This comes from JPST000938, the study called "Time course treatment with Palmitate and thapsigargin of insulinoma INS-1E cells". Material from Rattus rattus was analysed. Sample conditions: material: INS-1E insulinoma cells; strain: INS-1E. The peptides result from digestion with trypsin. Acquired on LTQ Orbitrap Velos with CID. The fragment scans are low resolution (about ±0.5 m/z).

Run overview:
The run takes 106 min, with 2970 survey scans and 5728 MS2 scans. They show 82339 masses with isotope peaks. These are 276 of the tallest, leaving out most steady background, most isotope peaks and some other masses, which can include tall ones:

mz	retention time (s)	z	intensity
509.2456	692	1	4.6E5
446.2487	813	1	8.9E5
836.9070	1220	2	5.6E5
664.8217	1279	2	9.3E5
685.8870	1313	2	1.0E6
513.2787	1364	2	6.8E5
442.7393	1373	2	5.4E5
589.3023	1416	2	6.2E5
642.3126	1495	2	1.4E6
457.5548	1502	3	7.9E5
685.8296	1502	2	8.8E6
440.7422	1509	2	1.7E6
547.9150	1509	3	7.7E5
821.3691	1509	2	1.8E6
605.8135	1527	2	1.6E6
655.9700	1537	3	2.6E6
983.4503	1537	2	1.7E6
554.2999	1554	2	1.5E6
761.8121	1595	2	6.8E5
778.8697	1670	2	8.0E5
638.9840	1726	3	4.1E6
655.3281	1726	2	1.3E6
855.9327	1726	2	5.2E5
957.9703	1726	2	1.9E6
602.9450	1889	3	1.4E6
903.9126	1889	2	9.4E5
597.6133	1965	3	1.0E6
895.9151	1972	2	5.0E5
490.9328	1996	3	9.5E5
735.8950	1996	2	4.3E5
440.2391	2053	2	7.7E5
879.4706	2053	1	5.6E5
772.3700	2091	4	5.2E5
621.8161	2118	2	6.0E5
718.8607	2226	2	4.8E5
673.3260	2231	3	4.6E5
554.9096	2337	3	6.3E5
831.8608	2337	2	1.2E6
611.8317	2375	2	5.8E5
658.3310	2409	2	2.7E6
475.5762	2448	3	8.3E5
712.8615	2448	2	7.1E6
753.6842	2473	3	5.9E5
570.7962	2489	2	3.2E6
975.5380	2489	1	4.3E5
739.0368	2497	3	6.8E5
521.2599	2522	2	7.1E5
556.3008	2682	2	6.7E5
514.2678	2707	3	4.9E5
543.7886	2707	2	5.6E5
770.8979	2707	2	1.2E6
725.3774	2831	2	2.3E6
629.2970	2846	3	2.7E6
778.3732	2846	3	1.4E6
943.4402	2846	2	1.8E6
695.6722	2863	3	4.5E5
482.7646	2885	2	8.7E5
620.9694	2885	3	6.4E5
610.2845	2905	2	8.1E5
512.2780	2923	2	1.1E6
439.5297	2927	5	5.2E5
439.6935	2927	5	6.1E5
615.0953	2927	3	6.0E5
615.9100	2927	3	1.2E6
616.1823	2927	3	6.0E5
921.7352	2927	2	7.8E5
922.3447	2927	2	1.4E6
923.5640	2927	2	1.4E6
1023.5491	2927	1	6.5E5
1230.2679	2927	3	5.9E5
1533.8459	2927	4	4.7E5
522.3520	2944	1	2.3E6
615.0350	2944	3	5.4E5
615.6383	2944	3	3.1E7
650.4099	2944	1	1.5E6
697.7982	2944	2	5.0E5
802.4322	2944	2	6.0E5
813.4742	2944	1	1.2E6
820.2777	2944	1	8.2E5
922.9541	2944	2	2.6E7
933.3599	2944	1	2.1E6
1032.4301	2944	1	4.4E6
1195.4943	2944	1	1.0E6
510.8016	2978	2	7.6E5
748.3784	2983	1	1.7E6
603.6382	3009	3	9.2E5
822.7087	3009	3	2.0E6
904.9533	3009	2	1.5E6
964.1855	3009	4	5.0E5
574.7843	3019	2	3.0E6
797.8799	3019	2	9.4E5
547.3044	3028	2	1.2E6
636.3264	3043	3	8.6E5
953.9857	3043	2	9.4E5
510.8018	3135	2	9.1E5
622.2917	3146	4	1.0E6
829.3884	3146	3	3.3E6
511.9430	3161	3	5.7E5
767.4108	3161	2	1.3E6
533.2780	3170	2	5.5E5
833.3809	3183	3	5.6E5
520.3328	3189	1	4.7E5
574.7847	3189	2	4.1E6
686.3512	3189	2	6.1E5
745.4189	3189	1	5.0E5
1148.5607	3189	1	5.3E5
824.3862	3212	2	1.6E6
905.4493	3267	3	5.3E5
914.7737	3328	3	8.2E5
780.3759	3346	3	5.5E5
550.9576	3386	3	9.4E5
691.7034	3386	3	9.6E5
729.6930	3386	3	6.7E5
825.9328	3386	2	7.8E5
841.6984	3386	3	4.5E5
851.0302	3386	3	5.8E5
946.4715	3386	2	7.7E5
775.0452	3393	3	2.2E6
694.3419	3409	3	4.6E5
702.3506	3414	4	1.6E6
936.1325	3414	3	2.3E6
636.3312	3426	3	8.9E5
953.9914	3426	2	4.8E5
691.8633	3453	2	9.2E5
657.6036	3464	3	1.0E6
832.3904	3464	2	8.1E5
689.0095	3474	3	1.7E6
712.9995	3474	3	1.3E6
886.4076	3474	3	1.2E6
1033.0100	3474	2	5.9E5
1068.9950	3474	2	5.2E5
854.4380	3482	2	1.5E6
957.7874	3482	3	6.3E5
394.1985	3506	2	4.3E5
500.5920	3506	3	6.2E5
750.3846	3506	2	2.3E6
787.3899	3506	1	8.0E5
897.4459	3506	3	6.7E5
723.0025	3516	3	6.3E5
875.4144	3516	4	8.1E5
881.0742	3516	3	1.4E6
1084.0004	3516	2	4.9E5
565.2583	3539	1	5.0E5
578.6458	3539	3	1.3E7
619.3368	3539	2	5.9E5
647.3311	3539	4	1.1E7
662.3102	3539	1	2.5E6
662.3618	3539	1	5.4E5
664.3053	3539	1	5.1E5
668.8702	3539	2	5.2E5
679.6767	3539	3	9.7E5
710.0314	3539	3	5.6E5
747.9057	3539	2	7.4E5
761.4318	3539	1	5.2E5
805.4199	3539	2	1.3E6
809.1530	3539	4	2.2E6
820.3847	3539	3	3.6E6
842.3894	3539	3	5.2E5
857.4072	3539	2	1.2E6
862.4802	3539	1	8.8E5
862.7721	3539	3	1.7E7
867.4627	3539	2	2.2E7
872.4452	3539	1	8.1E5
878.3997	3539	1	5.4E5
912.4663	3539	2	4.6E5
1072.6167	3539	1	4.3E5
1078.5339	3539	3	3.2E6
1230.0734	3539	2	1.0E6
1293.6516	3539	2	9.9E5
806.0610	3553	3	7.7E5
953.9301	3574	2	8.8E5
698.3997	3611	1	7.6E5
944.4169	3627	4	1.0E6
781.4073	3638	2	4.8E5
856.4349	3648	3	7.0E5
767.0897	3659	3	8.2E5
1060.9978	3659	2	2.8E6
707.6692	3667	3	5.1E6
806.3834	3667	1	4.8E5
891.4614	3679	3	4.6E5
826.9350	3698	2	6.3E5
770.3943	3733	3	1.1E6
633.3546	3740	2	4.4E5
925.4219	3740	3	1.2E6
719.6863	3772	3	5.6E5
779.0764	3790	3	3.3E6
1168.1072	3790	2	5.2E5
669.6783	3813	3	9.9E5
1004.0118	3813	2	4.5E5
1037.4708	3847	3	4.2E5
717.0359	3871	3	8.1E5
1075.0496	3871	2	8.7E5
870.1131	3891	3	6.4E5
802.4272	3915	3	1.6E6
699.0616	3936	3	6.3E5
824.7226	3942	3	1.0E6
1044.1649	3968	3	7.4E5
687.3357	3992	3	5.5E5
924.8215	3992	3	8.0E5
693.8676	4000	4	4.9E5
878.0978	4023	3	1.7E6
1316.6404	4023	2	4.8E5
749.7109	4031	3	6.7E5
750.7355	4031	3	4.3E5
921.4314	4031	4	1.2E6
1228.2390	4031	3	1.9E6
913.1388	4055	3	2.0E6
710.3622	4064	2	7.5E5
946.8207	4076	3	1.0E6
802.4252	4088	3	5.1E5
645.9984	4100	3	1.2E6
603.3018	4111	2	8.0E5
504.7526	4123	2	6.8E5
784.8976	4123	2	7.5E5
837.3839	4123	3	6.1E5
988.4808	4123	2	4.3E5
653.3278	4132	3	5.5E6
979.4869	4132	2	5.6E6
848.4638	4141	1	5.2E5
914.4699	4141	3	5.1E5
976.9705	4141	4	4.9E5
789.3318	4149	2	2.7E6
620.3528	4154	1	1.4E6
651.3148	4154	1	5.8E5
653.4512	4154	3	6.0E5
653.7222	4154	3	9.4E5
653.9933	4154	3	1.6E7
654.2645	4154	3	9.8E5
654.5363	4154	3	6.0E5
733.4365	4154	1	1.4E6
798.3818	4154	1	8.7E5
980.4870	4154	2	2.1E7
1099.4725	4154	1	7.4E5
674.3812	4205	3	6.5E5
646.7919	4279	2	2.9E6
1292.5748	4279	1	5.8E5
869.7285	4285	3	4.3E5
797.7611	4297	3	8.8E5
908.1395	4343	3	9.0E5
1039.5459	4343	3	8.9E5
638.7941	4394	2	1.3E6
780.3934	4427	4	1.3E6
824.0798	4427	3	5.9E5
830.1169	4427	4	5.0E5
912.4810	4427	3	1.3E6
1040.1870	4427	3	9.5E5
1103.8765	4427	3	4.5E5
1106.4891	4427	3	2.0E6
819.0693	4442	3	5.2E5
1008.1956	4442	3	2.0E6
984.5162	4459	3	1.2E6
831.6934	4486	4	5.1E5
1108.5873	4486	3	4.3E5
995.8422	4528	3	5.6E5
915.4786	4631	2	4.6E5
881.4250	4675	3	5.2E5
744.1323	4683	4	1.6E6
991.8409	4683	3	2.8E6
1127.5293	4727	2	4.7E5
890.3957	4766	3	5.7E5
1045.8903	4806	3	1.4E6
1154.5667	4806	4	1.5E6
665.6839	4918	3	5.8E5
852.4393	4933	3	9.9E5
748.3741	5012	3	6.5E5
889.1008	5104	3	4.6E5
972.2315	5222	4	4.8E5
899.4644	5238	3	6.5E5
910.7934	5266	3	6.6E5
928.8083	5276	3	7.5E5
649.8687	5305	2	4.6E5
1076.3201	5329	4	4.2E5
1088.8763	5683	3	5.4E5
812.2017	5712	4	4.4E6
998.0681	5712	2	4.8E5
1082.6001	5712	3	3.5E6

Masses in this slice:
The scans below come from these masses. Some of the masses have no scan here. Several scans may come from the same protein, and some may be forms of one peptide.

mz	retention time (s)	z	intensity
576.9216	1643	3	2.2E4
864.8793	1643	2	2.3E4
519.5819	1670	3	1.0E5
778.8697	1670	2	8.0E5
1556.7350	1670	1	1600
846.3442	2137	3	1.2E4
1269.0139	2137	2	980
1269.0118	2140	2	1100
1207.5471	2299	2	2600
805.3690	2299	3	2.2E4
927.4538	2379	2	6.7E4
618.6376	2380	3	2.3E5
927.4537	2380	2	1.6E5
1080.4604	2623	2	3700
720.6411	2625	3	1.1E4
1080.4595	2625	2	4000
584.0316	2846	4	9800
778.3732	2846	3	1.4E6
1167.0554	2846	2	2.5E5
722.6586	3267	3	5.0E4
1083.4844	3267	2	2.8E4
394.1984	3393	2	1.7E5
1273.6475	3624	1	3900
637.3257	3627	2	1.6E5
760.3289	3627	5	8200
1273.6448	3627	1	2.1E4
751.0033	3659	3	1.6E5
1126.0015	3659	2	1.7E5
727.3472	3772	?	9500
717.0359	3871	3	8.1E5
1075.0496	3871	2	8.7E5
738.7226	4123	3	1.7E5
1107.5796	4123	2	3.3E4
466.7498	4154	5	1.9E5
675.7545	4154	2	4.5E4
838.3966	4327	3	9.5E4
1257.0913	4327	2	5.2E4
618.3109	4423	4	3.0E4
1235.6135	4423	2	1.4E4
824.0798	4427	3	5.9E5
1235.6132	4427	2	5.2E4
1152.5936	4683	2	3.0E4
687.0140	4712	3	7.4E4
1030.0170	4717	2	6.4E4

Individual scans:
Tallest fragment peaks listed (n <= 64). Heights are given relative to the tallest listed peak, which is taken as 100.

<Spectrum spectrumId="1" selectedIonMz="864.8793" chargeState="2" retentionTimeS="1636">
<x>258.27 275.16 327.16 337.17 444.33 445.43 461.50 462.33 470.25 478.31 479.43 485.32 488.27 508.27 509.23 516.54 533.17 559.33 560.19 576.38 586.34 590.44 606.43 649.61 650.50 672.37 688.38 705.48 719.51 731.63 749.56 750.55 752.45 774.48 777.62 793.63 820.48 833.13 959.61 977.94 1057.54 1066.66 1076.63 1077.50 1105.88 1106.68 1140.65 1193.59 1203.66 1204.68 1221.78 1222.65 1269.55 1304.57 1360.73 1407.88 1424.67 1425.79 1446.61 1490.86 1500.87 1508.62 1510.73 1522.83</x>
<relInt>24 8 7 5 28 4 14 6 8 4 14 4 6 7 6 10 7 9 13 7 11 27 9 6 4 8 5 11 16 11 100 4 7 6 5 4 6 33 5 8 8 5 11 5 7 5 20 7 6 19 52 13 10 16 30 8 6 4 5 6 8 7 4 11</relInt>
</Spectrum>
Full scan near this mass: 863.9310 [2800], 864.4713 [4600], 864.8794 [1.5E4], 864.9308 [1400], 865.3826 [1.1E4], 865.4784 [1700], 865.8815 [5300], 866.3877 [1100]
Candidates:
1. [+304.2054]-GVEEEEEDGEM[+15.9949]R [99%]
From: Small nuclear ribonucleoprotein F (Snrpf, A6IFZ1, Rattus norvegicus)
Fragment assignments:
461.50	b2
508.27	y4
590.44	b3
606.43	y5-17
719.51	b4
752.45	y6
820.48	a5
959.61	b6-18
1203.66	b8-18
1221.78	b8
1222.65	b8 isotope
1407.88	b10

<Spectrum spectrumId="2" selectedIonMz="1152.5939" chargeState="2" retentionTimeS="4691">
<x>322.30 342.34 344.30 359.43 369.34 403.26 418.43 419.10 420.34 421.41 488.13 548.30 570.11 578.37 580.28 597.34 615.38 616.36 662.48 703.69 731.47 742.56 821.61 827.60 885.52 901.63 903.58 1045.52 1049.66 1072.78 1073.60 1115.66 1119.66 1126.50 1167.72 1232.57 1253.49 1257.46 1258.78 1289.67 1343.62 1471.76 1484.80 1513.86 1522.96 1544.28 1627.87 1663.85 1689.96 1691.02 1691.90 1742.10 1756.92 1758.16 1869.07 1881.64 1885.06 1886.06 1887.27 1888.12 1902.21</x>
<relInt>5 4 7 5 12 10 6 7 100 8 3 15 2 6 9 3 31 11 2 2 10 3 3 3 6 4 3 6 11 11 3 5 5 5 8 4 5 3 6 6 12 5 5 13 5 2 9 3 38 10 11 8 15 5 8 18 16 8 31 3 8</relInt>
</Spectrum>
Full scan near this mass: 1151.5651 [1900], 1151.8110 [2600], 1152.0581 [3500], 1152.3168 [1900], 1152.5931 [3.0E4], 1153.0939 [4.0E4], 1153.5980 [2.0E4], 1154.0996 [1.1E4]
Candidates:
1. [+304.2054]-DQPSLVQAIFNGDPDEVR [90%]
From: Serine/threonine-protein phosphatase 6 regulatory ankyrin repeat subunit A (Ankrd28, A0A8I5ZRD0, Rattus norvegicus)
Fragment assignments:
403.26	y3
420.34	b1
421.41	b1 isotope
548.30	b2
597.34	y5-18
615.38	y5
616.36	y5 isotope
821.61	y15-18^2+
827.60	b5-18
901.63	y8
1072.78	b7
1073.60	b7 isotope
1115.66	a8
1232.57	y11
1343.62	y12-17
1689.96	b13
1691.02	b13 isotope
1756.92	y16
1885.06	y17
1886.06	y17 isotope
1902.21	b15

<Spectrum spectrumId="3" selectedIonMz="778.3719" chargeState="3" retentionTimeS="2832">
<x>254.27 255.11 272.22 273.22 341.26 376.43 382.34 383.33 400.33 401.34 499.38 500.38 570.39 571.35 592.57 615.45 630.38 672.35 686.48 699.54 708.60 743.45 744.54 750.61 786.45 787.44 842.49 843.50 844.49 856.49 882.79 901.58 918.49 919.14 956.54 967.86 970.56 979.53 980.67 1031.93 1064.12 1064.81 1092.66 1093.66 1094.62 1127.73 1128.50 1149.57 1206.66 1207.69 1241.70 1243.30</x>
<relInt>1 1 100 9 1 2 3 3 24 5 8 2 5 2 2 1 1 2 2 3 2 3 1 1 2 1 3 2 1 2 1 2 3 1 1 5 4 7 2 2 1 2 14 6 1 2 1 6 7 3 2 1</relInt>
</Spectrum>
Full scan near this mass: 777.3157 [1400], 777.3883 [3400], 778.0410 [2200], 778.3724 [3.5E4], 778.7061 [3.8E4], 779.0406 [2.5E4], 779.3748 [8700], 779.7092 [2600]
Candidates:
1. [+304.2054]-ASEEEEIGGPEDSEAVQPR [99%]
From: Nucleolar protein 3 (Nol3, Q62881, Rattus norvegicus)
Fragment assignments:
272.22	y2
382.34	y3-18
383.33	y3-17
400.33	y3
401.34	y3 isotope
499.38	y4
500.38	y4 isotope
570.39	y5
571.35	y5 isotope
699.54	y6
786.45	y7
787.44	y7 isotope
970.56	y18-18^2+
1092.66	b7
1093.66	b7 isotope
1127.73	y10
1149.57	b8
1206.66	b9
1207.69	b9 isotope

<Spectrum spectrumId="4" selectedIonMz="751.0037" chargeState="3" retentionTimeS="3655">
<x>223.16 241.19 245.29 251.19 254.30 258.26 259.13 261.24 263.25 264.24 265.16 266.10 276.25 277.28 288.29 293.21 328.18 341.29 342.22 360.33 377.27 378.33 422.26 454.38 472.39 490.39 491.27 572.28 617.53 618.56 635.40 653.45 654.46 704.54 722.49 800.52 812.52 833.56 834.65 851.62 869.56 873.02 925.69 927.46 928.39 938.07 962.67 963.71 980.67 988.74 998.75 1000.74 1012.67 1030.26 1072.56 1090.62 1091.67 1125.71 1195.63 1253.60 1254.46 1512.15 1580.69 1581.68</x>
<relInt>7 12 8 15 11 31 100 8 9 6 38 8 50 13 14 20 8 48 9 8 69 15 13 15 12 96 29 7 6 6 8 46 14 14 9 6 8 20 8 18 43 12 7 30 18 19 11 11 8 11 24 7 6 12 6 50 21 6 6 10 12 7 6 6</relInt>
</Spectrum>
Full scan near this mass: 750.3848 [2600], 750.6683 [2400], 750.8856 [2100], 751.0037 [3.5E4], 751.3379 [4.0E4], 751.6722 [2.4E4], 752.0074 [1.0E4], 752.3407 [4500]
Candidates:
1. [+304.2054]-DYNDDYYEESYLTTR [99%]
From: Emerin (Emd, Q63190, Rattus norvegicus)
Fragment assignments:
258.26	y2-18
276.25	y2
360.33	y3-17
377.27	y3
378.33	y3 isotope
472.39	y4-18
490.39	y4
491.27	y4 isotope
572.28	y9-18^2+
618.56	b7-18^2+
635.40	y5-18
653.45	y5
654.46	y5 isotope
722.49	y6-18
812.52	b4
869.56	y7
927.46	b5
928.39	b5 isotope
938.07	b12^2+
988.74	b13^2+
1030.26	b14-18^2+
1072.56	b6-18
1090.62	b6
1091.67	b6 isotope
1253.60	b7
1580.69	b10-18

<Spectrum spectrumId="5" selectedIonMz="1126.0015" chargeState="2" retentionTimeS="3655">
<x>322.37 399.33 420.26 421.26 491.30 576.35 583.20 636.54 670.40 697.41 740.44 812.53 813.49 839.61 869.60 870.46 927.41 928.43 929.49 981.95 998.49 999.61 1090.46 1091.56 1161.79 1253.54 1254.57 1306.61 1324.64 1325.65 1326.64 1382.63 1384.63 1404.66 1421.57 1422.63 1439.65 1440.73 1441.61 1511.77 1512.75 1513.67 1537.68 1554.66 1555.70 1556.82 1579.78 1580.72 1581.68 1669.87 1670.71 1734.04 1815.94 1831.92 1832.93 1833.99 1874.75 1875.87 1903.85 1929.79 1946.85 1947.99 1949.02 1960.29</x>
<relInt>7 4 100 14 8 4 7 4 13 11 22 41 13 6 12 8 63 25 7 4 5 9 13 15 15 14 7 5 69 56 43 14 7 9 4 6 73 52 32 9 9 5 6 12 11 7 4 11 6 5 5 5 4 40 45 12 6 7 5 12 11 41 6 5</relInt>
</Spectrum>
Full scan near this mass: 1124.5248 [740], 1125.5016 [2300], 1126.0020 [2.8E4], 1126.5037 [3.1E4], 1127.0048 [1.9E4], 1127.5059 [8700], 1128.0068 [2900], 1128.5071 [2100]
The same neutral mass as scan 4, in a different charge state and at about the same time. Shared peaks include scan 4's b4, b5, b6, b7 and y7.
Candidates:
1. [+304.2054]-DYNDDYYEESYLTTR [99%]
From: Emerin (Emd, Q63190, Rattus norvegicus)
Fragment assignments:
420.26	b1
421.26	b1 isotope
583.20	b2
697.41	b3
740.44	y6
812.53	b4
813.49	b4 isotope
869.60	y7
870.46	y7 isotope
927.41	b5
928.43	b5 isotope
998.49	y8
1090.46	b6
1253.54	b7
1254.57	b7 isotope
1306.61	y10-18
1324.64	y10
1325.65	y10 isotope
1382.63	b8
1421.57	y11-18
1422.63	y11-17
1439.65	y11
1440.73	y11 isotope
1511.77	b9
1512.75	b9 isotope
1537.68	y12-17
1554.66	y12
1555.70	y12 isotope
1580.72	b10-18
1831.92	y14
1832.93	y14 isotope
1874.75	b12
1875.87	b12 isotope

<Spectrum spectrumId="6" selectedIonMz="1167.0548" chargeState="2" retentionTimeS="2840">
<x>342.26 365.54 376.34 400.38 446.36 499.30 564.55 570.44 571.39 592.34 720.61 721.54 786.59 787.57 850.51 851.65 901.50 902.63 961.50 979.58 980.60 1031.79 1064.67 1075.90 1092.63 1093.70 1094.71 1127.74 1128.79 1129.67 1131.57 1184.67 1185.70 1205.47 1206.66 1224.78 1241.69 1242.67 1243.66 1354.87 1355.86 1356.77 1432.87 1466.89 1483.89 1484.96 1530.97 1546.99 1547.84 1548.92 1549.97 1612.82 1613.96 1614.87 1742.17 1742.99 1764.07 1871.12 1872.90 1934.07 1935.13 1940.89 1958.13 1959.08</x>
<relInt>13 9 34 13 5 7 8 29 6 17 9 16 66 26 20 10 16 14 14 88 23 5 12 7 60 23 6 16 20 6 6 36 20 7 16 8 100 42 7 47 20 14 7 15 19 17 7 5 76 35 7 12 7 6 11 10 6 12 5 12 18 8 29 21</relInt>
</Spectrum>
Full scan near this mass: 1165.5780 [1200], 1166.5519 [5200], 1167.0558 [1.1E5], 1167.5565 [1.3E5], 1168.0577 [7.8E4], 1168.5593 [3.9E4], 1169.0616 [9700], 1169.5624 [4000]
The same neutral mass as scan 3, in a different charge state and at about the same time. Shared peaks include scan 3's b7, b9, y3, y4, y5, y7 and y10.
Candidates:
1. [+304.2054]-ASEEEEIGGPEDSEAVQPR [99%]
From: Nucleolar protein 3 (Nol3, Q62881, Rattus norvegicus)
Fragment assignments:
376.34	b1
400.38	y3
446.36	b2-17
499.30	y4
570.44	y5
571.39	y5 isotope
592.34	b3
721.54	b4
786.59	y7
787.57	y7 isotope
850.51	b5
851.65	b5 isotope
901.50	y8
961.50	b6-18
979.58	b6
980.60	b6 isotope
1064.67	a7
1092.63	b7
1093.70	b7 isotope
1127.74	y10
1131.57	b8-18
1184.67	y11
1185.70	y11 isotope
1206.66	b9
1224.78	y12-17
1241.69	y12
1242.67	y12 isotope
1354.87	y13
1355.86	y13 isotope
1432.87	b11
1483.89	y14
1484.96	y14 isotope
1547.84	b12
1548.92	b12 isotope
1612.82	y15
1613.96	y15 isotope
1764.07	b14
1871.12	y17
1934.07	b16
1935.13	b16 isotope
1940.89	y18-17
1958.13	y18
1959.08	y18 isotope

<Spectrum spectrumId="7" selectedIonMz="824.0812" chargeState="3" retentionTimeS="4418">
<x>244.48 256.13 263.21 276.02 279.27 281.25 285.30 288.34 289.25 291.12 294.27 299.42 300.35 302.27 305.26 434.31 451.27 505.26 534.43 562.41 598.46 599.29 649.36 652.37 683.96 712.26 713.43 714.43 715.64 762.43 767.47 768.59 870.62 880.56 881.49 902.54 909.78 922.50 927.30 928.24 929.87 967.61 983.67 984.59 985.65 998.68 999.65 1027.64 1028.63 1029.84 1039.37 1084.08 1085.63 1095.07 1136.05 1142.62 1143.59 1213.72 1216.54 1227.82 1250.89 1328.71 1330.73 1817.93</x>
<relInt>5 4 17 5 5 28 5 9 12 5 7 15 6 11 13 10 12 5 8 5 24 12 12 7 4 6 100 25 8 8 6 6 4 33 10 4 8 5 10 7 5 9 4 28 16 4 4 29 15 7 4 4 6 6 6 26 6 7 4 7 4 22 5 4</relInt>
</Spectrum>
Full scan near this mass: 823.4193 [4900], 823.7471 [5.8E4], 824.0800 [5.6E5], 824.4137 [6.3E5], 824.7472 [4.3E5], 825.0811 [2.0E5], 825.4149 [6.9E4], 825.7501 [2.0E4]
Candidates:
1. [+304.2054]-EAFDLFDADGTGTIDM[+15.9949]K[+304.2054] [99%]
From: Centrin 2 (Cetn2, G3V9W0, Rattus norvegicus)
Fragment assignments:
434.31	b1
451.27	y1
505.26	b2
598.46	y2
599.29	y2 isotope
652.37	b3
713.43	y3
714.43	y3 isotope
767.47	b4
870.62	b14-18^2+
880.56	b5
881.49	b5 isotope
909.78	y14^2+
967.61	y6-17
983.67	y15^2+
984.59	y6
985.65	y6 isotope
999.65	a6
1027.64	b6
1028.63	b6 isotope
1085.63	y7
1142.62	b7 or y8
1213.72	b8
1328.71	y10 or b9

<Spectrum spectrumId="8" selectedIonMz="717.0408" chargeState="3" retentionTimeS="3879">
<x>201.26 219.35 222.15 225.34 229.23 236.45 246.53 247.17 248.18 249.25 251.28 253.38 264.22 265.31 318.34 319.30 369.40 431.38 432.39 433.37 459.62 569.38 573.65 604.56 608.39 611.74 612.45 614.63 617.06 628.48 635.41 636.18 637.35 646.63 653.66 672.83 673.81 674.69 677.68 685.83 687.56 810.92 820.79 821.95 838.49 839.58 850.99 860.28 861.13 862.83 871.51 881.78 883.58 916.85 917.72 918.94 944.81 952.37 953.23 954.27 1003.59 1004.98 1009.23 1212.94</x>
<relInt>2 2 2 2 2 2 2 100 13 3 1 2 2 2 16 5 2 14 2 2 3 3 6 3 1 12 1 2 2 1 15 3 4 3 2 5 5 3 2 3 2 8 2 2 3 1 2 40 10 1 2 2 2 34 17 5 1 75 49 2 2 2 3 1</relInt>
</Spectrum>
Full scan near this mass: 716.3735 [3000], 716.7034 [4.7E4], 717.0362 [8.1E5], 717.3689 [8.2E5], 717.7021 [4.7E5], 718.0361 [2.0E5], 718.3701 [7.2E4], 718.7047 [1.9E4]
Candidates:
1. [+304.2054]-SRLEQVEDQDDVIALD [45%]
From: SUMO-activating enzyme subunit 2 (Uba2, B1WC32, Rattus norvegicus), if the peptide is right
Fragment assignments:
229.23	y2-18
247.17	y2
318.34	y3
431.38	y4
432.39	y4 isotope
860.28	b12^2+
916.85	b13^2+
952.37	b14^2+
1003.59	y9

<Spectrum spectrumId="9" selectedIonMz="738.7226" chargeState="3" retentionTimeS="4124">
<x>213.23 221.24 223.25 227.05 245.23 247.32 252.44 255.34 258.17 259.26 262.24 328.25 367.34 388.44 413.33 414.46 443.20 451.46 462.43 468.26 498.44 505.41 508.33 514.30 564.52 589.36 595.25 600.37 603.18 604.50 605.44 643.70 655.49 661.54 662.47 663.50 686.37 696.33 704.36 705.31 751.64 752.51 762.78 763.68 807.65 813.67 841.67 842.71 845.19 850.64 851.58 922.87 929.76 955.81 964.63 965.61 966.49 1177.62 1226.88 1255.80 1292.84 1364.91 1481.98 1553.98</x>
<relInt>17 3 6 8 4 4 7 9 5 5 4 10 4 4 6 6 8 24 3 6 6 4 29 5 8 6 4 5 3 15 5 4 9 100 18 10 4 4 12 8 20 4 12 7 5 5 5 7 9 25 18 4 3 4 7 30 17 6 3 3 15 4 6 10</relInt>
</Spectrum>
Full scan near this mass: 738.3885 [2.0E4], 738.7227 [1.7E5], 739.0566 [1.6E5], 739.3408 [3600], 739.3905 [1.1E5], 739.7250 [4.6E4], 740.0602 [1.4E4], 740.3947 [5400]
Candidates:
1. [+304.2054]-DLAFVDPDDC[+57.0215]TPLK[+304.2054] [99%]
From: Metal transporter CNNM2 (Cnnm2, Q5U2P1, Rattus norvegicus) (or a close relative)
Fragment assignments:
451.46	y1
505.41	a2
564.52	y2
589.36	b8^2+
604.50	b3
605.44	b3 isotope
661.54	y3
662.47	y3 isotope
751.64	b4
752.51	b4 isotope
762.78	y4
763.68	y4 isotope
841.67	y12^2+
850.64	b5
965.61	b6
966.49	b6 isotope
1177.62	b8
1292.84	b9
1364.91	y9
1553.98	b11

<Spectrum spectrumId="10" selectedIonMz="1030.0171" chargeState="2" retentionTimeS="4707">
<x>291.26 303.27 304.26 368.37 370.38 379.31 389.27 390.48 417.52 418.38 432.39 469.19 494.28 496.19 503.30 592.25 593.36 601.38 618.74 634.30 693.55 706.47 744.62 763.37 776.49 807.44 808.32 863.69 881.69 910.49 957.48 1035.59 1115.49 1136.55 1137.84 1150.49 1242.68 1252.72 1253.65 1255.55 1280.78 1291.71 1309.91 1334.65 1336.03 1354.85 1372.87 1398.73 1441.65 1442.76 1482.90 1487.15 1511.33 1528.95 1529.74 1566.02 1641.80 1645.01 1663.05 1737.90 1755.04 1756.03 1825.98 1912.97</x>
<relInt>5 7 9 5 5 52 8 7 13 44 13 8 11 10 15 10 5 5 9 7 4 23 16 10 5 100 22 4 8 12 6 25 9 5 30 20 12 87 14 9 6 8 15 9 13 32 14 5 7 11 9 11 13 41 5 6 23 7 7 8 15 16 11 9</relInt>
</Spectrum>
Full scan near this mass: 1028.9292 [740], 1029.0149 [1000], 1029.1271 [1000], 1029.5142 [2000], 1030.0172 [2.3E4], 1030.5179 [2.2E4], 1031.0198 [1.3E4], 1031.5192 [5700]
Candidates:
1. [+304.2054]-LLSSGFDIDTPDDFGR [99%]
From: Serine/threonine-protein phosphatase 6 regulatory ankyrin repeat subunit A (Ankrd28, A0A8I5ZRD0, Rattus norvegicus)
Fragment assignments:
379.31	y3
418.38	b1
494.28	y4
592.25	y5-17
593.36	y5-17 isotope
601.38	b3-17
706.47	y6
744.62	b5-18
807.44	y7
808.32	y7 isotope
881.69	a6
1035.59	y9
1137.84	b8
1150.49	y10
1252.72	b9
1253.65	b9 isotope
1280.78	y11-17
1354.85	y12
1441.65	y13
1528.95	y14
1566.02	b12
1641.80	y15
1663.05	b13-18

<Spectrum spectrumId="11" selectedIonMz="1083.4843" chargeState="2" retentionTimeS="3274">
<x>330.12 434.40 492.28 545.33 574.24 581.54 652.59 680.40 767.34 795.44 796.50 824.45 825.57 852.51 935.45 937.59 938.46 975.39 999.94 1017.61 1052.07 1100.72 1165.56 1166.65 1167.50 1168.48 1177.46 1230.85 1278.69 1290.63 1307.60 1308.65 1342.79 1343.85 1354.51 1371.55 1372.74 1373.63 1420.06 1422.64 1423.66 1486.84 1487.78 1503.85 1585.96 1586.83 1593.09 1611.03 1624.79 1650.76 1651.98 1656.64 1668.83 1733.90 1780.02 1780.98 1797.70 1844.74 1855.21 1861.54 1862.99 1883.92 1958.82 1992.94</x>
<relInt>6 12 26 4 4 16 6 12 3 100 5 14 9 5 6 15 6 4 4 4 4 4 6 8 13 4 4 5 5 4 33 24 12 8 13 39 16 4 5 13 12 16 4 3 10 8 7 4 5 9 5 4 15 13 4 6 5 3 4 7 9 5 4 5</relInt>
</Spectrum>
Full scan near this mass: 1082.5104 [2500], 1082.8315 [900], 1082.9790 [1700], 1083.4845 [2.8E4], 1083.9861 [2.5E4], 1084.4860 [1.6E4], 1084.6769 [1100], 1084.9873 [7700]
Candidates:
1. [+304.2054]-EFVDGM[+15.9949]TELGC[+57.0215]DSTER [99%]
From: DCN1-like protein (Dcun1d2, A0A0U1RRP2, Rattus norvegicus)
Fragment assignments:
434.40	b1
492.28	y4
581.54	b2
652.59	a3
680.40	b3
767.34	y6
795.44	b4
796.50	b4 isotope
824.45	y7
825.57	y7 isotope
852.51	b5
937.59	y8
938.46	y8 isotope
1100.72	b7
1167.50	y10
1168.48	y10 isotope
1342.79	b9
1343.85	b9 isotope
1354.51	y12-17
1371.55	y12
1372.74	y12 isotope
1486.84	y13
1487.78	y13 isotope
1585.96	y14
1586.83	y14 isotope
1733.90	a13
1844.74	b14-18
1862.99	b14

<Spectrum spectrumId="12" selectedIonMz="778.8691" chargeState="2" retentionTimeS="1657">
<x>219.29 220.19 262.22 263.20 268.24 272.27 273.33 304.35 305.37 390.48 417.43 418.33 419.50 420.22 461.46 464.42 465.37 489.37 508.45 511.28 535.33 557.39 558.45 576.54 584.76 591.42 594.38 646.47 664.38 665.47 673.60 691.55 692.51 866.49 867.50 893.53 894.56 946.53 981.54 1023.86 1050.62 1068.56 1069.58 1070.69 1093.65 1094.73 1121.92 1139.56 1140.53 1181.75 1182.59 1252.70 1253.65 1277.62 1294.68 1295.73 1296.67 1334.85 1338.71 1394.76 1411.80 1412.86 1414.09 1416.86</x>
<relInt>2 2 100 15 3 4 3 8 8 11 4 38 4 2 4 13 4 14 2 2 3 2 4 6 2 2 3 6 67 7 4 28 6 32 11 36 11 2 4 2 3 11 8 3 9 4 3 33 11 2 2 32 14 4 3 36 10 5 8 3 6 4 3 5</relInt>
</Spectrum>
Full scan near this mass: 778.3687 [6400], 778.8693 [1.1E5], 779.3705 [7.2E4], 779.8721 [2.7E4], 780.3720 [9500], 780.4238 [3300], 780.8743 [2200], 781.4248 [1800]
Candidates:
1. [+304.2054]-LASDSDAESDSR [99%]
From: MAP kinase-activating death domain protein (Madd, O08873, Rattus norvegicus)
Fragment assignments:
262.22	y2
390.48	a1 or y7^2+
418.33	b1
419.50	b1 isotope
461.46	a2
464.42	y4
465.37	y4 isotope
489.37	b2
558.45	b3-18
576.54	b3
646.47	y6-18
664.38	y6
665.47	y6 isotope
673.60	b4-18
691.55	b4
692.51	b4 isotope
866.49	y8
867.50	y8 isotope
893.53	b6
894.56	b6 isotope
946.53	b7-18
981.54	y9
1050.62	y10-18
1068.56	y10
1069.58	y10 isotope
1093.65	b8
1094.73	b8 isotope
1139.56	y11
1140.53	y11 isotope
1277.62	b10-18
1295.73	b10
1296.67	b10 isotope

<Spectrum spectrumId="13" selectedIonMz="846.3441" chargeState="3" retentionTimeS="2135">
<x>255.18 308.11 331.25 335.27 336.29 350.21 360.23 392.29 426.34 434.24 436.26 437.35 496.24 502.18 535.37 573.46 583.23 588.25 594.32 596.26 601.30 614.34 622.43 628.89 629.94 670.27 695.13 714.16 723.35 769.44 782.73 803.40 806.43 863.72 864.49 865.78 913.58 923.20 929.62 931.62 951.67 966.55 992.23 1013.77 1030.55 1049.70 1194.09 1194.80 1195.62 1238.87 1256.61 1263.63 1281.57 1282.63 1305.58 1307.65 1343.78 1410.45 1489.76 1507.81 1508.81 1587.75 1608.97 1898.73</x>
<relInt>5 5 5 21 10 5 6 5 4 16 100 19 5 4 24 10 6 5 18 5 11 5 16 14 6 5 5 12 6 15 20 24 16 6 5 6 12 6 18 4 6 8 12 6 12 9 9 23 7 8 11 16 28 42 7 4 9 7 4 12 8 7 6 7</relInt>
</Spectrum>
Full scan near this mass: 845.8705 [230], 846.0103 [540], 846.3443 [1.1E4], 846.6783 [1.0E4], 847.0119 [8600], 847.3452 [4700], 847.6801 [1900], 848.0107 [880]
Candidates:
1. [+304.2054]-EC[+57.0215]PDGSDESPETC[+57.0215]M[+15.9949]SVTC[+57.0215]R [99%]
From: Low-density lipoprotein receptor (Ldlr, P35952, Rattus norvegicus)
Fragment assignments:
335.27	y2
434.24	b1
436.26	y3
437.35	y3 isotope
535.37	y4
594.32	b2
622.43	y5
628.89	y10^2+
769.44	y6
806.43	b4
929.62	y7
1030.55	y8
1256.61	y10
1263.63	b9-18
1281.57	b9
1343.78	y11
1489.76	b11-18
1507.81	b11
1508.81	b11 isotope
1587.75	y13

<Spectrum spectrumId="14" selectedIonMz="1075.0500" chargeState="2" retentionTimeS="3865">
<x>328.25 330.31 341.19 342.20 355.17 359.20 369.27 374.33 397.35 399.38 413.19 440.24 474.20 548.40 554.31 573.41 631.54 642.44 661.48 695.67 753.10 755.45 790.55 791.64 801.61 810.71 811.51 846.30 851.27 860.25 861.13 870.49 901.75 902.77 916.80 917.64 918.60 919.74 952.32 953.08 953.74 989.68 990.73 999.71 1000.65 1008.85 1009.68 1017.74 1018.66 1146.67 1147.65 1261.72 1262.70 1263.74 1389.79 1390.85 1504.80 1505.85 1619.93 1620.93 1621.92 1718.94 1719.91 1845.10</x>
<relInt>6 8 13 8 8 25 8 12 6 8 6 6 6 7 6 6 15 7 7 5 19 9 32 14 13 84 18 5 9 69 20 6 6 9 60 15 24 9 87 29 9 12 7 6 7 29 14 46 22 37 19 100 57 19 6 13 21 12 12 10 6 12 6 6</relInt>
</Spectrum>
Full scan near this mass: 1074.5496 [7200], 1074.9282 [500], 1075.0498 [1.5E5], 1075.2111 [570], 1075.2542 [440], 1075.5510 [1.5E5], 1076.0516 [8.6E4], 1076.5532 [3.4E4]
Candidates:
1. [+304.2054]-SRLEQVEDQDDVIALD [99%]
From: SUMO-activating enzyme subunit 2 (Uba2, B1WC32, Rattus norvegicus)
Fragment assignments:
413.19	y4-18
548.40	b2
631.54	b8^2+
661.48	b3
695.67	b9^2+
753.10	b10^2+
790.55	b4
791.64	b4 isotope
810.71	b11^2+
860.25	b12^2+
870.49	y8-18
901.75	b5-17
916.80	b13^2+
918.60	b5
919.74	b5 isotope
952.32	b14^2+
989.68	a6
999.71	b6-18
1000.65	b6-17
1008.85	b15^2+
1017.74	b6
1018.66	b6 isotope
1146.67	b7
1147.65	b7 isotope
1261.72	b8
1262.70	b8 isotope
1389.79	b9
1504.80	b10
1505.85	b10 isotope
1619.93	b11
1620.93	b11 isotope
1718.94	b12
1719.91	b12 isotope

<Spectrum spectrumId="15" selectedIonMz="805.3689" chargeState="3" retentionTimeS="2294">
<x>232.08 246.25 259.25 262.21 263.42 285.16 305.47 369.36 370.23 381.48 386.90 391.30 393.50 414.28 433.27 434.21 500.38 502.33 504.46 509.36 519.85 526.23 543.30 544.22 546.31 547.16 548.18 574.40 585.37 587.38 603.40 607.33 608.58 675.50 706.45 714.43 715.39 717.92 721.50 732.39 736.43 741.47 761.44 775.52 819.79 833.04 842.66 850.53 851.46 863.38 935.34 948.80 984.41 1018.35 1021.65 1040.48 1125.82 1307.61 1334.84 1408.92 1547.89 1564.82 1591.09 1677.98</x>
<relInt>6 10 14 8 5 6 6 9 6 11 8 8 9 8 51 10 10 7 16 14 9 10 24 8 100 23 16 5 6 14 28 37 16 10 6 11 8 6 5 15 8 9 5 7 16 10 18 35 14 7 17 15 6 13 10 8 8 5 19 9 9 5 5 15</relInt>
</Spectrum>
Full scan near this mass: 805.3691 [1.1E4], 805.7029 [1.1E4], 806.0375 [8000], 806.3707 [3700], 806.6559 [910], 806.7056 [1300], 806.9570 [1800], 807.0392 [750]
Candidates:
1. [+42.0106]-M[+15.9949]ENLGESPTDK[+304.2054]GGESEESR [99%]
From: Transcription initiation factor TFIID subunit 11 (Taf11l1, A0A8I6AFP5, Rattus norvegicus)
Fragment assignments:
262.21	y2
391.30	y3
433.27	b3
434.21	b3 isotope
500.38	b9-18^2+ or y11^3+
502.33	y4-18
509.36	b9^2+
546.31	b4
547.16	b4 isotope
585.37	b5-18
603.40	b5
607.33	y5
714.43	b6-18
732.39	b6
736.43	y6
775.52	y7-18
833.04	y13-18^2+
850.53	y8
851.46	y8 isotope
935.34	y15^2+
1564.82	b11

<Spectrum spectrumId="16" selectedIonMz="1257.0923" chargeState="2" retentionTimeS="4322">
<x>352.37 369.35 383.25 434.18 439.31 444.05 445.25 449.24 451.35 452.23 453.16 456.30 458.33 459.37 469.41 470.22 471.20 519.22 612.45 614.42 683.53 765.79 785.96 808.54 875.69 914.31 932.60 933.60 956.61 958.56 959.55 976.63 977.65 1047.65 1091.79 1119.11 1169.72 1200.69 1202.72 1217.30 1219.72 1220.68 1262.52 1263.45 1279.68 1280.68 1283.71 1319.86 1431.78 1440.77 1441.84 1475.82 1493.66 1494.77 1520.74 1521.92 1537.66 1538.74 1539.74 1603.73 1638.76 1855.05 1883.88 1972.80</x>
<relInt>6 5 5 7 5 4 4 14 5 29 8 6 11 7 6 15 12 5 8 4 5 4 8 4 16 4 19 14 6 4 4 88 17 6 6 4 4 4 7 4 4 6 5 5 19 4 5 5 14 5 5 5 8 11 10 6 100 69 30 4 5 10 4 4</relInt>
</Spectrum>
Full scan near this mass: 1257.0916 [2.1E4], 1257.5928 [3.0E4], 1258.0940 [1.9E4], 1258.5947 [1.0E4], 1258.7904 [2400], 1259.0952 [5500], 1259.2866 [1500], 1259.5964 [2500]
Candidates:
1. [+42.0106]-TDQTYC[+57.0215]DRLVQDTPFLTGQGR [90%]
From: Caspase recruitment domain family, member 19 (Card19, D3ZPP9, Rattus norvegicus)
Fragment assignments:
369.35	b3-18
470.22	b4-18
614.42	y6-17
875.69	y8
958.56	y9-18
976.63	y9
977.65	y9 isotope
1091.79	y10
1202.72	y11-17
1219.72	y11
1431.78	y13
1520.74	b12-17
1521.92	b12-17 isotope
1537.66	b12
1538.74	b12 isotope
1638.76	b13

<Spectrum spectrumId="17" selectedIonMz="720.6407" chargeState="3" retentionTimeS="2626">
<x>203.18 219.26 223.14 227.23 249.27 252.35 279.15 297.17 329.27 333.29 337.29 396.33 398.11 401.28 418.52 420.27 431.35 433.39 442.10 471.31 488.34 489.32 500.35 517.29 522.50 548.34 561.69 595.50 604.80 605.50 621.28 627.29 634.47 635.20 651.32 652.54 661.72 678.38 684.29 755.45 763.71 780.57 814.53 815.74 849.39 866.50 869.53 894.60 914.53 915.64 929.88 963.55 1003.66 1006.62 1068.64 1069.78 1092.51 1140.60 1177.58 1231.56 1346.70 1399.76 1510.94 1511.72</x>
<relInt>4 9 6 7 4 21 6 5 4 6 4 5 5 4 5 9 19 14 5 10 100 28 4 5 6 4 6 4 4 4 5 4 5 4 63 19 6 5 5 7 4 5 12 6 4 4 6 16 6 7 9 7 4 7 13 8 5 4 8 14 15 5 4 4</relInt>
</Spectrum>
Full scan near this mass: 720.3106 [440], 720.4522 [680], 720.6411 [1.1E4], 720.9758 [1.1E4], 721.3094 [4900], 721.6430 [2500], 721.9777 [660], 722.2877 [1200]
Candidates:
1. [+304.2054]-QEM[+15.9949]EDDYDYYGQQR [99%]
From: Zinc finger and BTB domain containing 20 (Zbtb20, D4A1U1, Rattus norvegicus)
Fragment assignments:
431.35	y3
433.39	b1
471.31	y4-17
488.34	y4
489.32	y4 isotope
634.47	y5-17
651.32	y5
755.45	b9^2+
814.53	y6
1068.64	b6
1069.78	b6 isotope
1092.51	y8
1231.56	b7
1346.70	b8

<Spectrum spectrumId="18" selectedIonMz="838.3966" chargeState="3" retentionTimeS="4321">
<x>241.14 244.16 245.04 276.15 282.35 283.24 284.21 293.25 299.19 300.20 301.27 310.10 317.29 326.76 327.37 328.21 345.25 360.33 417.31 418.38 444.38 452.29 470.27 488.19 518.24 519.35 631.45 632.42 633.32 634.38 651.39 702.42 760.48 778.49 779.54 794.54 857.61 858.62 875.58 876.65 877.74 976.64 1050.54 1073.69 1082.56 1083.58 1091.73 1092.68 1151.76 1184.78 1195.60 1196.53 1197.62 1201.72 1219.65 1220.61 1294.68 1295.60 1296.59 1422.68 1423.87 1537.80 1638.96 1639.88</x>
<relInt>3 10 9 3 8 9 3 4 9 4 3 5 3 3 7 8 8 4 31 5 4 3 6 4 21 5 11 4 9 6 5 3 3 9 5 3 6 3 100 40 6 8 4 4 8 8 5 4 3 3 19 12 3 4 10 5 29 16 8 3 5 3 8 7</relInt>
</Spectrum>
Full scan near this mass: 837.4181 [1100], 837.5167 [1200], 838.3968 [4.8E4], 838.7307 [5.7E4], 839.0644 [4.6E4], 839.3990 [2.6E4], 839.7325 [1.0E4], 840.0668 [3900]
The same neutral mass as scan 16, in a different charge state and at about the same time. Shared peaks include that scan's b12, b13, y8, y9, y10 and y11.
Candidates:
1. [+42.0106]-TDQTYC[+57.0215]DRLVQDTPFLTGQGR [99%]
From: Caspase recruitment domain family, member 19 (Card19, D3ZPP9, Rattus norvegicus)
Fragment assignments:
241.14	b2-18
360.33	y3
417.31	y4
418.38	y4 isotope
470.27	b4-18
488.19	b4
518.24	y5
519.35	y5 isotope
631.45	y6
632.42	y6 isotope
633.32	b5-18
651.39	b5
778.49	y7
779.54	y7 isotope
794.54	y14^2+
857.61	y8-18
875.58	y8
876.65	y8 isotope
976.64	y9
1073.69	y10-18
1082.56	b8
1091.73	y10
1092.68	y10 isotope
1195.60	b9
1196.53	b9 isotope
1201.72	y11-18
1219.65	y11
1220.61	y11 isotope
1294.68	b10
1295.60	b10 isotope
1422.68	b11
1537.80	b12
1638.96	b13
1639.88	b13 isotope

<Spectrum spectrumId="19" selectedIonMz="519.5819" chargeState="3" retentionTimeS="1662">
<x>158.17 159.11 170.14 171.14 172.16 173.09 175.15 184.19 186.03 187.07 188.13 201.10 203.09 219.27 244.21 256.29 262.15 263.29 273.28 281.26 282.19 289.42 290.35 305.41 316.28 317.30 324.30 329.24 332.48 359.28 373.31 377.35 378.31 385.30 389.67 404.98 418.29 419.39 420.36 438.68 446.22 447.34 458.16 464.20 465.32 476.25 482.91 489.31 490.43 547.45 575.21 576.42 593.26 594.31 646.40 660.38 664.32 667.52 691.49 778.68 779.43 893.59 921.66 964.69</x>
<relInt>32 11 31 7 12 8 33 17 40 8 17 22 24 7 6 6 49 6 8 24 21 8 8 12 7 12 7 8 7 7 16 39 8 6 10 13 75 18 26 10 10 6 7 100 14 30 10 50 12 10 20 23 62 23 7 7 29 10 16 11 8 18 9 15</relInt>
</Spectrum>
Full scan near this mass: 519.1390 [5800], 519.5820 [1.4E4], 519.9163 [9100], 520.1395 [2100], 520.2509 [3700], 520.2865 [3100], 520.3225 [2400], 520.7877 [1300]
Same neutral mass as scan 12, at another charge and at about the same time. Shared peaks include scan 12's b1, b2, b3, b4, b6, y2, y4 and y6.
Candidates:
1. [+304.2054]-LASDSDAESDSR [99%]
From: MAP kinase-activating death domain protein (Madd, O08873, Rattus norvegicus)
Fragment assignments:
175.15	y1
244.21	y2-18
262.15	y2
359.28	y3-18
377.35	y3
378.31	y3 isotope
418.29	b1
419.39	b1 isotope
446.22	y4-18
464.20	y4
465.32	y4 isotope
482.91	b7^2+
489.31	b2
490.43	b2 isotope
547.45	b8^2+
575.21	y5-18
576.42	b3
593.26	y5
594.31	y5 isotope
664.32	y6
691.49	b4
779.43	y7
893.59	b6

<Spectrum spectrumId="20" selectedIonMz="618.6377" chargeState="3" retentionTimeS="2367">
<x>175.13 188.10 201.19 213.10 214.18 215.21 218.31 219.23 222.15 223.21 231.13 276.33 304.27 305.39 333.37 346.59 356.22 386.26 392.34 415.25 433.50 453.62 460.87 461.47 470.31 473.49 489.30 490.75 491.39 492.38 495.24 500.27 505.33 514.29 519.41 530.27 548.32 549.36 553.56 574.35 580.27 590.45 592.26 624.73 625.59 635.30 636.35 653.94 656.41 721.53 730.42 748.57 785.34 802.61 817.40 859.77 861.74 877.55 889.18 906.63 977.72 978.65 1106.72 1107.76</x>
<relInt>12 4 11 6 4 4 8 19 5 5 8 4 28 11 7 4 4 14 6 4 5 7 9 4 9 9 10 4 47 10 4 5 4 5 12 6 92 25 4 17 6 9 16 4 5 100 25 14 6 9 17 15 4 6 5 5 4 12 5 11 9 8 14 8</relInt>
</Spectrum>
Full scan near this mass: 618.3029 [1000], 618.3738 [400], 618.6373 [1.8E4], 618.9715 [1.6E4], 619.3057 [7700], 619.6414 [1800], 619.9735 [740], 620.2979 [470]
Candidates:
1. [+304.2054]-SVTEQGAELSN[+0.9840]EER [98%]
From: 14-3-3 protein zeta/delta (Ywhaz, P63102, Rattus norvegicus)
Fragment assignments:
175.13	y1
304.27	y2
392.34	b1
415.25	y3-18
473.49	b2-18
489.30	b7^2+
491.39	b2
492.38	b2 isotope
530.27	y4-18
548.32	y4
549.36	y4 isotope
635.30	y5
636.35	y5 isotope
653.94	b10^2+
721.53	b4
730.42	y6-18
748.57	y6
877.55	y7
906.63	b6
977.72	b7
1106.72	b8
1107.76	b8 isotope

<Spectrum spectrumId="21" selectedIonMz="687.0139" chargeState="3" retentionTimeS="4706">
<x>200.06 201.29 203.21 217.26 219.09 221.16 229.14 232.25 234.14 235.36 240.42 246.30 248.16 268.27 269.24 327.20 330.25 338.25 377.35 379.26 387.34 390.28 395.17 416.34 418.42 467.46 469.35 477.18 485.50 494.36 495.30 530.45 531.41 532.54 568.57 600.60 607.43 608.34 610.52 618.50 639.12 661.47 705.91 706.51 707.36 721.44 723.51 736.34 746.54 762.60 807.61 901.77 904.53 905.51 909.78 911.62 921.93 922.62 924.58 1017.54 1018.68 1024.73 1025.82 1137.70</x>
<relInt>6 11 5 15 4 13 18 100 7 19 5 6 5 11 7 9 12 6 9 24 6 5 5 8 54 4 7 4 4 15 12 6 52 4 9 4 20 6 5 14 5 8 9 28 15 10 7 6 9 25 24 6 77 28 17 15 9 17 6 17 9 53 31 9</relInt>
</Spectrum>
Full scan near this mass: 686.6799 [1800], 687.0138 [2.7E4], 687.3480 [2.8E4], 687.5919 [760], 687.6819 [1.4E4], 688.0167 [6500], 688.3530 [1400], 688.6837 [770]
The same neutral mass as scan 10, in a different charge state and at about the same time. The peaks in common include scan 10's b1, b8, y3, y4, y6 and y7.
Candidates:
1. [+304.2054]-LLSSGFDIDTPDDFGR [99%]
From: Serine/threonine-protein phosphatase 6 regulatory ankyrin repeat subunit A (Ankrd28, A0A8I5ZRD0, Rattus norvegicus)
Fragment assignments:
232.25	y2
379.26	y3
390.28	a1
418.42	b1
494.36	y4
531.41	b2
532.54	b2 isotope
600.60	b3-18
618.50	b3
706.51	y6
707.36	y6 isotope
721.44	y13^2+
762.60	b5
807.61	y7
909.78	b6
922.62	y8
1024.73	b7
1025.82	b7 isotope
1137.70	b8

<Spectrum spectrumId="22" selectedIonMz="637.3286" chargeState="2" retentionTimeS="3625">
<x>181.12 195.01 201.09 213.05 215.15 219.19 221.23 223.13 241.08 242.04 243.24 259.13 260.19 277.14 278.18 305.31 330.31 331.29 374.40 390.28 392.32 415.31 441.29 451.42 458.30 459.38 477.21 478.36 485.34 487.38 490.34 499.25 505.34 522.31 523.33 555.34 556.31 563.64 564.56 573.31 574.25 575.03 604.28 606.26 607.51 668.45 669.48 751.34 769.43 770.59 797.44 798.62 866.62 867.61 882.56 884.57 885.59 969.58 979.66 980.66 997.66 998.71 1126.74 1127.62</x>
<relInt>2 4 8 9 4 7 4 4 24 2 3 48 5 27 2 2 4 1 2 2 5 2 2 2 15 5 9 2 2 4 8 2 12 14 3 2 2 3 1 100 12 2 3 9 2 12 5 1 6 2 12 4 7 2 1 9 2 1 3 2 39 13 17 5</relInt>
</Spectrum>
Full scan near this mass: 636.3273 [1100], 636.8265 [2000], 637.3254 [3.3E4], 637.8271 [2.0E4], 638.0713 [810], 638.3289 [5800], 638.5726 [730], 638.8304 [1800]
Candidates:
1. [+304.2054]-SLYESIEE [99%]
From: Long-chain-fatty-acid--CoA ligase 5 (Acsl5, O88813, Rattus norvegicus)
Fragment assignments:
259.13	y2-18
277.14	y2
390.28	y3
392.32	b1
477.21	y4
478.36	y4 isotope
487.38	b2-18
505.34	b2
606.26	y5
668.45	b3
669.48	b3 isotope
797.44	b4
798.62	b4 isotope
866.62	b5-18
867.61	b5-18 isotope
884.57	b5
885.59	b5 isotope
979.66	b6-18
980.66	b6-18 isotope
997.66	b6
998.71	b6 isotope
1126.74	b7
1127.62	b7 isotope

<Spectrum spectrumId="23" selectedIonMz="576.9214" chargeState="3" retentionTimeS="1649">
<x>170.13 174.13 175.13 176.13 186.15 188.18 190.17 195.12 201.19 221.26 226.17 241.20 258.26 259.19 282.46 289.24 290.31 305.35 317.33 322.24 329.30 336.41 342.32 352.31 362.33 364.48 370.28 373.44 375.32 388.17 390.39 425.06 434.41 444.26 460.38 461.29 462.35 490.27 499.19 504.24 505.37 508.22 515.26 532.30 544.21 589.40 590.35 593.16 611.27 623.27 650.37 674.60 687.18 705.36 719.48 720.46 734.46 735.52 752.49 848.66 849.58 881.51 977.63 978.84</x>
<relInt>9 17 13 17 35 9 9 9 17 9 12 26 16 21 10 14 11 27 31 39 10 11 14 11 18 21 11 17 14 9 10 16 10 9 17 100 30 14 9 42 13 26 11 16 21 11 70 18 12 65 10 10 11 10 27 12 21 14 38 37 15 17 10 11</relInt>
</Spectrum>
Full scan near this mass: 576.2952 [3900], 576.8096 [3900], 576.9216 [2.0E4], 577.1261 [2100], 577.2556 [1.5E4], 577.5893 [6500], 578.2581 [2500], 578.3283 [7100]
The same neutral mass as scan 1, in a different charge state and at about the same time. Shared peaks include scan 1's b2, b3, b4, y4 and y6.
Candidates:
1. [+304.2054]-GVEEEEEDGEM[+15.9949]R [99%]
From: Small nuclear ribonucleoprotein F (Snrpf, A6IFZ1, Rattus norvegicus)
Fragment assignments:
322.24	y2
362.33	b1
461.29	b2
462.35	b2 isotope
490.27	y4-18
508.22	y4
590.35	b3
611.27	b8^2+
623.27	y5
719.48	b4
720.46	b4 isotope
752.49	y6
848.66	b5
849.58	b5 isotope
881.51	y7
977.63	b6

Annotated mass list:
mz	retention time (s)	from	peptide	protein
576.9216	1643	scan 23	[+304.2054]-GVEEEEEDGEM[+15.9949]R	Snrpf
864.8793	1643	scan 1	[+304.2054]-GVEEEEEDGEM[+15.9949]R	Snrpf
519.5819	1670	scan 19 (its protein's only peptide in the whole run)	[+304.2054]-LASDSDAESDSR	Madd (rests on one peptide)
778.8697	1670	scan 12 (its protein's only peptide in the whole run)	[+304.2054]-LASDSDAESDSR	Madd (rests on one peptide)
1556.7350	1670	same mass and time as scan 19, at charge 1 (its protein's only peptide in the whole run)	[+304.2054]-LASDSDAESDSR	Madd (rests on one peptide)
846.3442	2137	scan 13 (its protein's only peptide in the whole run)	[+304.2054]-EC[+57.0215]PDGSDESPETC[+57.0215]M[+15.9949]SVTC[+57.0215]R	Ldlr (rests on one peptide)
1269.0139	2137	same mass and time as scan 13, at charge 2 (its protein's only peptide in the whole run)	[+304.2054]-EC[+57.0215]PDGSDESPETC[+57.0215]M[+15.9949]SVTC[+57.0215]R	Ldlr (rests on one peptide)
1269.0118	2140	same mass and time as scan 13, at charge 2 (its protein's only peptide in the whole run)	[+304.2054]-EC[+57.0215]PDGSDESPETC[+57.0215]M[+15.9949]SVTC[+57.0215]R	Ldlr (rests on one peptide)
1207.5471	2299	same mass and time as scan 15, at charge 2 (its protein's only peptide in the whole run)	[+42.0106]-M[+15.9949]ENLGESPTDK[+304.2054]GGESEESR	Taf11l1 (rests on one peptide)
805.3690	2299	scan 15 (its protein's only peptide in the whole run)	[+42.0106]-M[+15.9949]ENLGESPTDK[+304.2054]GGESEESR	Taf11l1 (rests on one peptide)
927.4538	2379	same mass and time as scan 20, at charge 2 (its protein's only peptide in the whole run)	[+304.2054]-SVTEQGAELSN[+0.9840]EER	Ywhaz (rests on one peptide)
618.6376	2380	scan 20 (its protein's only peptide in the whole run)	[+304.2054]-SVTEQGAELSN[+0.9840]EER	Ywhaz (rests on one peptide)
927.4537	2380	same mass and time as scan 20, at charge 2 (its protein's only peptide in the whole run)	[+304.2054]-SVTEQGAELSN[+0.9840]EER	Ywhaz (rests on one peptide)
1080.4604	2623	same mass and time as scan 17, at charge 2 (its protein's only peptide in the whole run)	[+304.2054]-QEM[+15.9949]EDDYDYYGQQR	Zbtb20 (rests on one peptide)
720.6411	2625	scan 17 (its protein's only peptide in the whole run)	[+304.2054]-QEM[+15.9949]EDDYDYYGQQR	Zbtb20 (rests on one peptide)
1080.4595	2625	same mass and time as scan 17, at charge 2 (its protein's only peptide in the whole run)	[+304.2054]-QEM[+15.9949]EDDYDYYGQQR	Zbtb20 (rests on one peptide)
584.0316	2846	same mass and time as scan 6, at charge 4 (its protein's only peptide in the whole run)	[+304.2054]-ASEEEEIGGPEDSEAVQPR	Nol3 (rests on one peptide)
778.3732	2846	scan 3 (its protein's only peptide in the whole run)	[+304.2054]-ASEEEEIGGPEDSEAVQPR	Nol3 (rests on one peptide)
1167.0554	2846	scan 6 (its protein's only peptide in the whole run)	[+304.2054]-ASEEEEIGGPEDSEAVQPR	Nol3 (rests on one peptide)
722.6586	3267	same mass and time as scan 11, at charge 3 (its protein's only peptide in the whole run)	[+304.2054]-EFVDGM[+15.9949]TELGC[+57.0215]DSTER	Dcun1d2 (rests on one peptide)
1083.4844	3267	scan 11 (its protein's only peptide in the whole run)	[+304.2054]-EFVDGM[+15.9949]TELGC[+57.0215]DSTER	Dcun1d2 (rests on one peptide)
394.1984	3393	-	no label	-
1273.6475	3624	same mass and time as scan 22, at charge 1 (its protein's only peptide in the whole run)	[+304.2054]-SLYESIEE	Acsl5 (rests on one peptide)
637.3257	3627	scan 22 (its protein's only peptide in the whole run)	[+304.2054]-SLYESIEE	Acsl5 (rests on one peptide)
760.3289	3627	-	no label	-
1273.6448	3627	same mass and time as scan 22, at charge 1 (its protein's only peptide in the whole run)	[+304.2054]-SLYESIEE	Acsl5 (rests on one peptide)
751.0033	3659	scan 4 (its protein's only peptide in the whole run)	[+304.2054]-DYNDDYYEESYLTTR	Emd (rests on one peptide)
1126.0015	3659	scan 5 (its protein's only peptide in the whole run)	[+304.2054]-DYNDDYYEESYLTTR	Emd (rests on one peptide)
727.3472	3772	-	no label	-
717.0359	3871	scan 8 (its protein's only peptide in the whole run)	[+304.2054]-SRLEQVEDQDDVIALD (only a guess)	Uba2, if the peptide is right (rests on one peptide)
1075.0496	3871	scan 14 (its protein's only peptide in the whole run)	[+304.2054]-SRLEQVEDQDDVIALD	Uba2 (rests on one peptide)
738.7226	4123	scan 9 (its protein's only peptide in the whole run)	[+304.2054]-DLAFVDPDDC[+57.0215]TPLK[+304.2054]	Cnnm2 (or a close relative) (rests on one peptide)
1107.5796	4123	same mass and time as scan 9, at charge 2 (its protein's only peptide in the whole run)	[+304.2054]-DLAFVDPDDC[+57.0215]TPLK[+304.2054]	Cnnm2 (or a close relative) (rests on one peptide)
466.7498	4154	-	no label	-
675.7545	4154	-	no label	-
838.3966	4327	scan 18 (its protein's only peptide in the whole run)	[+42.0106]-TDQTYC[+57.0215]DRLVQDTPFLTGQGR	Card19 (rests on one peptide)
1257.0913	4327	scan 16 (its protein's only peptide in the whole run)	[+42.0106]-TDQTYC[+57.0215]DRLVQDTPFLTGQGR	Card19 (rests on one peptide)
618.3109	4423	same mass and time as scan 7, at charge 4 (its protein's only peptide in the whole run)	[+304.2054]-EAFDLFDADGTGTIDM[+15.9949]K[+304.2054]	Cetn2 (rests on one peptide)
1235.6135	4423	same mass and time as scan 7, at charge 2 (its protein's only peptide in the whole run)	[+304.2054]-EAFDLFDADGTGTIDM[+15.9949]K[+304.2054]	Cetn2 (rests on one peptide)
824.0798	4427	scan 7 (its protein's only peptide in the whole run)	[+304.2054]-EAFDLFDADGTGTIDM[+15.9949]K[+304.2054]	Cetn2 (rests on one peptide)
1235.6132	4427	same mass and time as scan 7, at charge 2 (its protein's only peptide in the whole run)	[+304.2054]-EAFDLFDADGTGTIDM[+15.9949]K[+304.2054]	Cetn2 (rests on one peptide)
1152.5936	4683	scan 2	[+304.2054]-DQPSLVQAIFNGDPDEVR	Ankrd28
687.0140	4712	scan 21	[+304.2054]-LLSSGFDIDTPDDFGR	Ankrd28
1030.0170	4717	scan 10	[+304.2054]-LLSSGFDIDTPDDFGR	Ankrd28

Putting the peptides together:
- Scans 2, 10 and 21: 2 peptides of Serine/threonine-protein phosphatase 6 regulatory ankyrin repeat subunit A (Ankrd28, A0A8I5ZRD0, Rattus norvegicus). These scans cover residues 8-25 and 391-406 of its 1053 residues.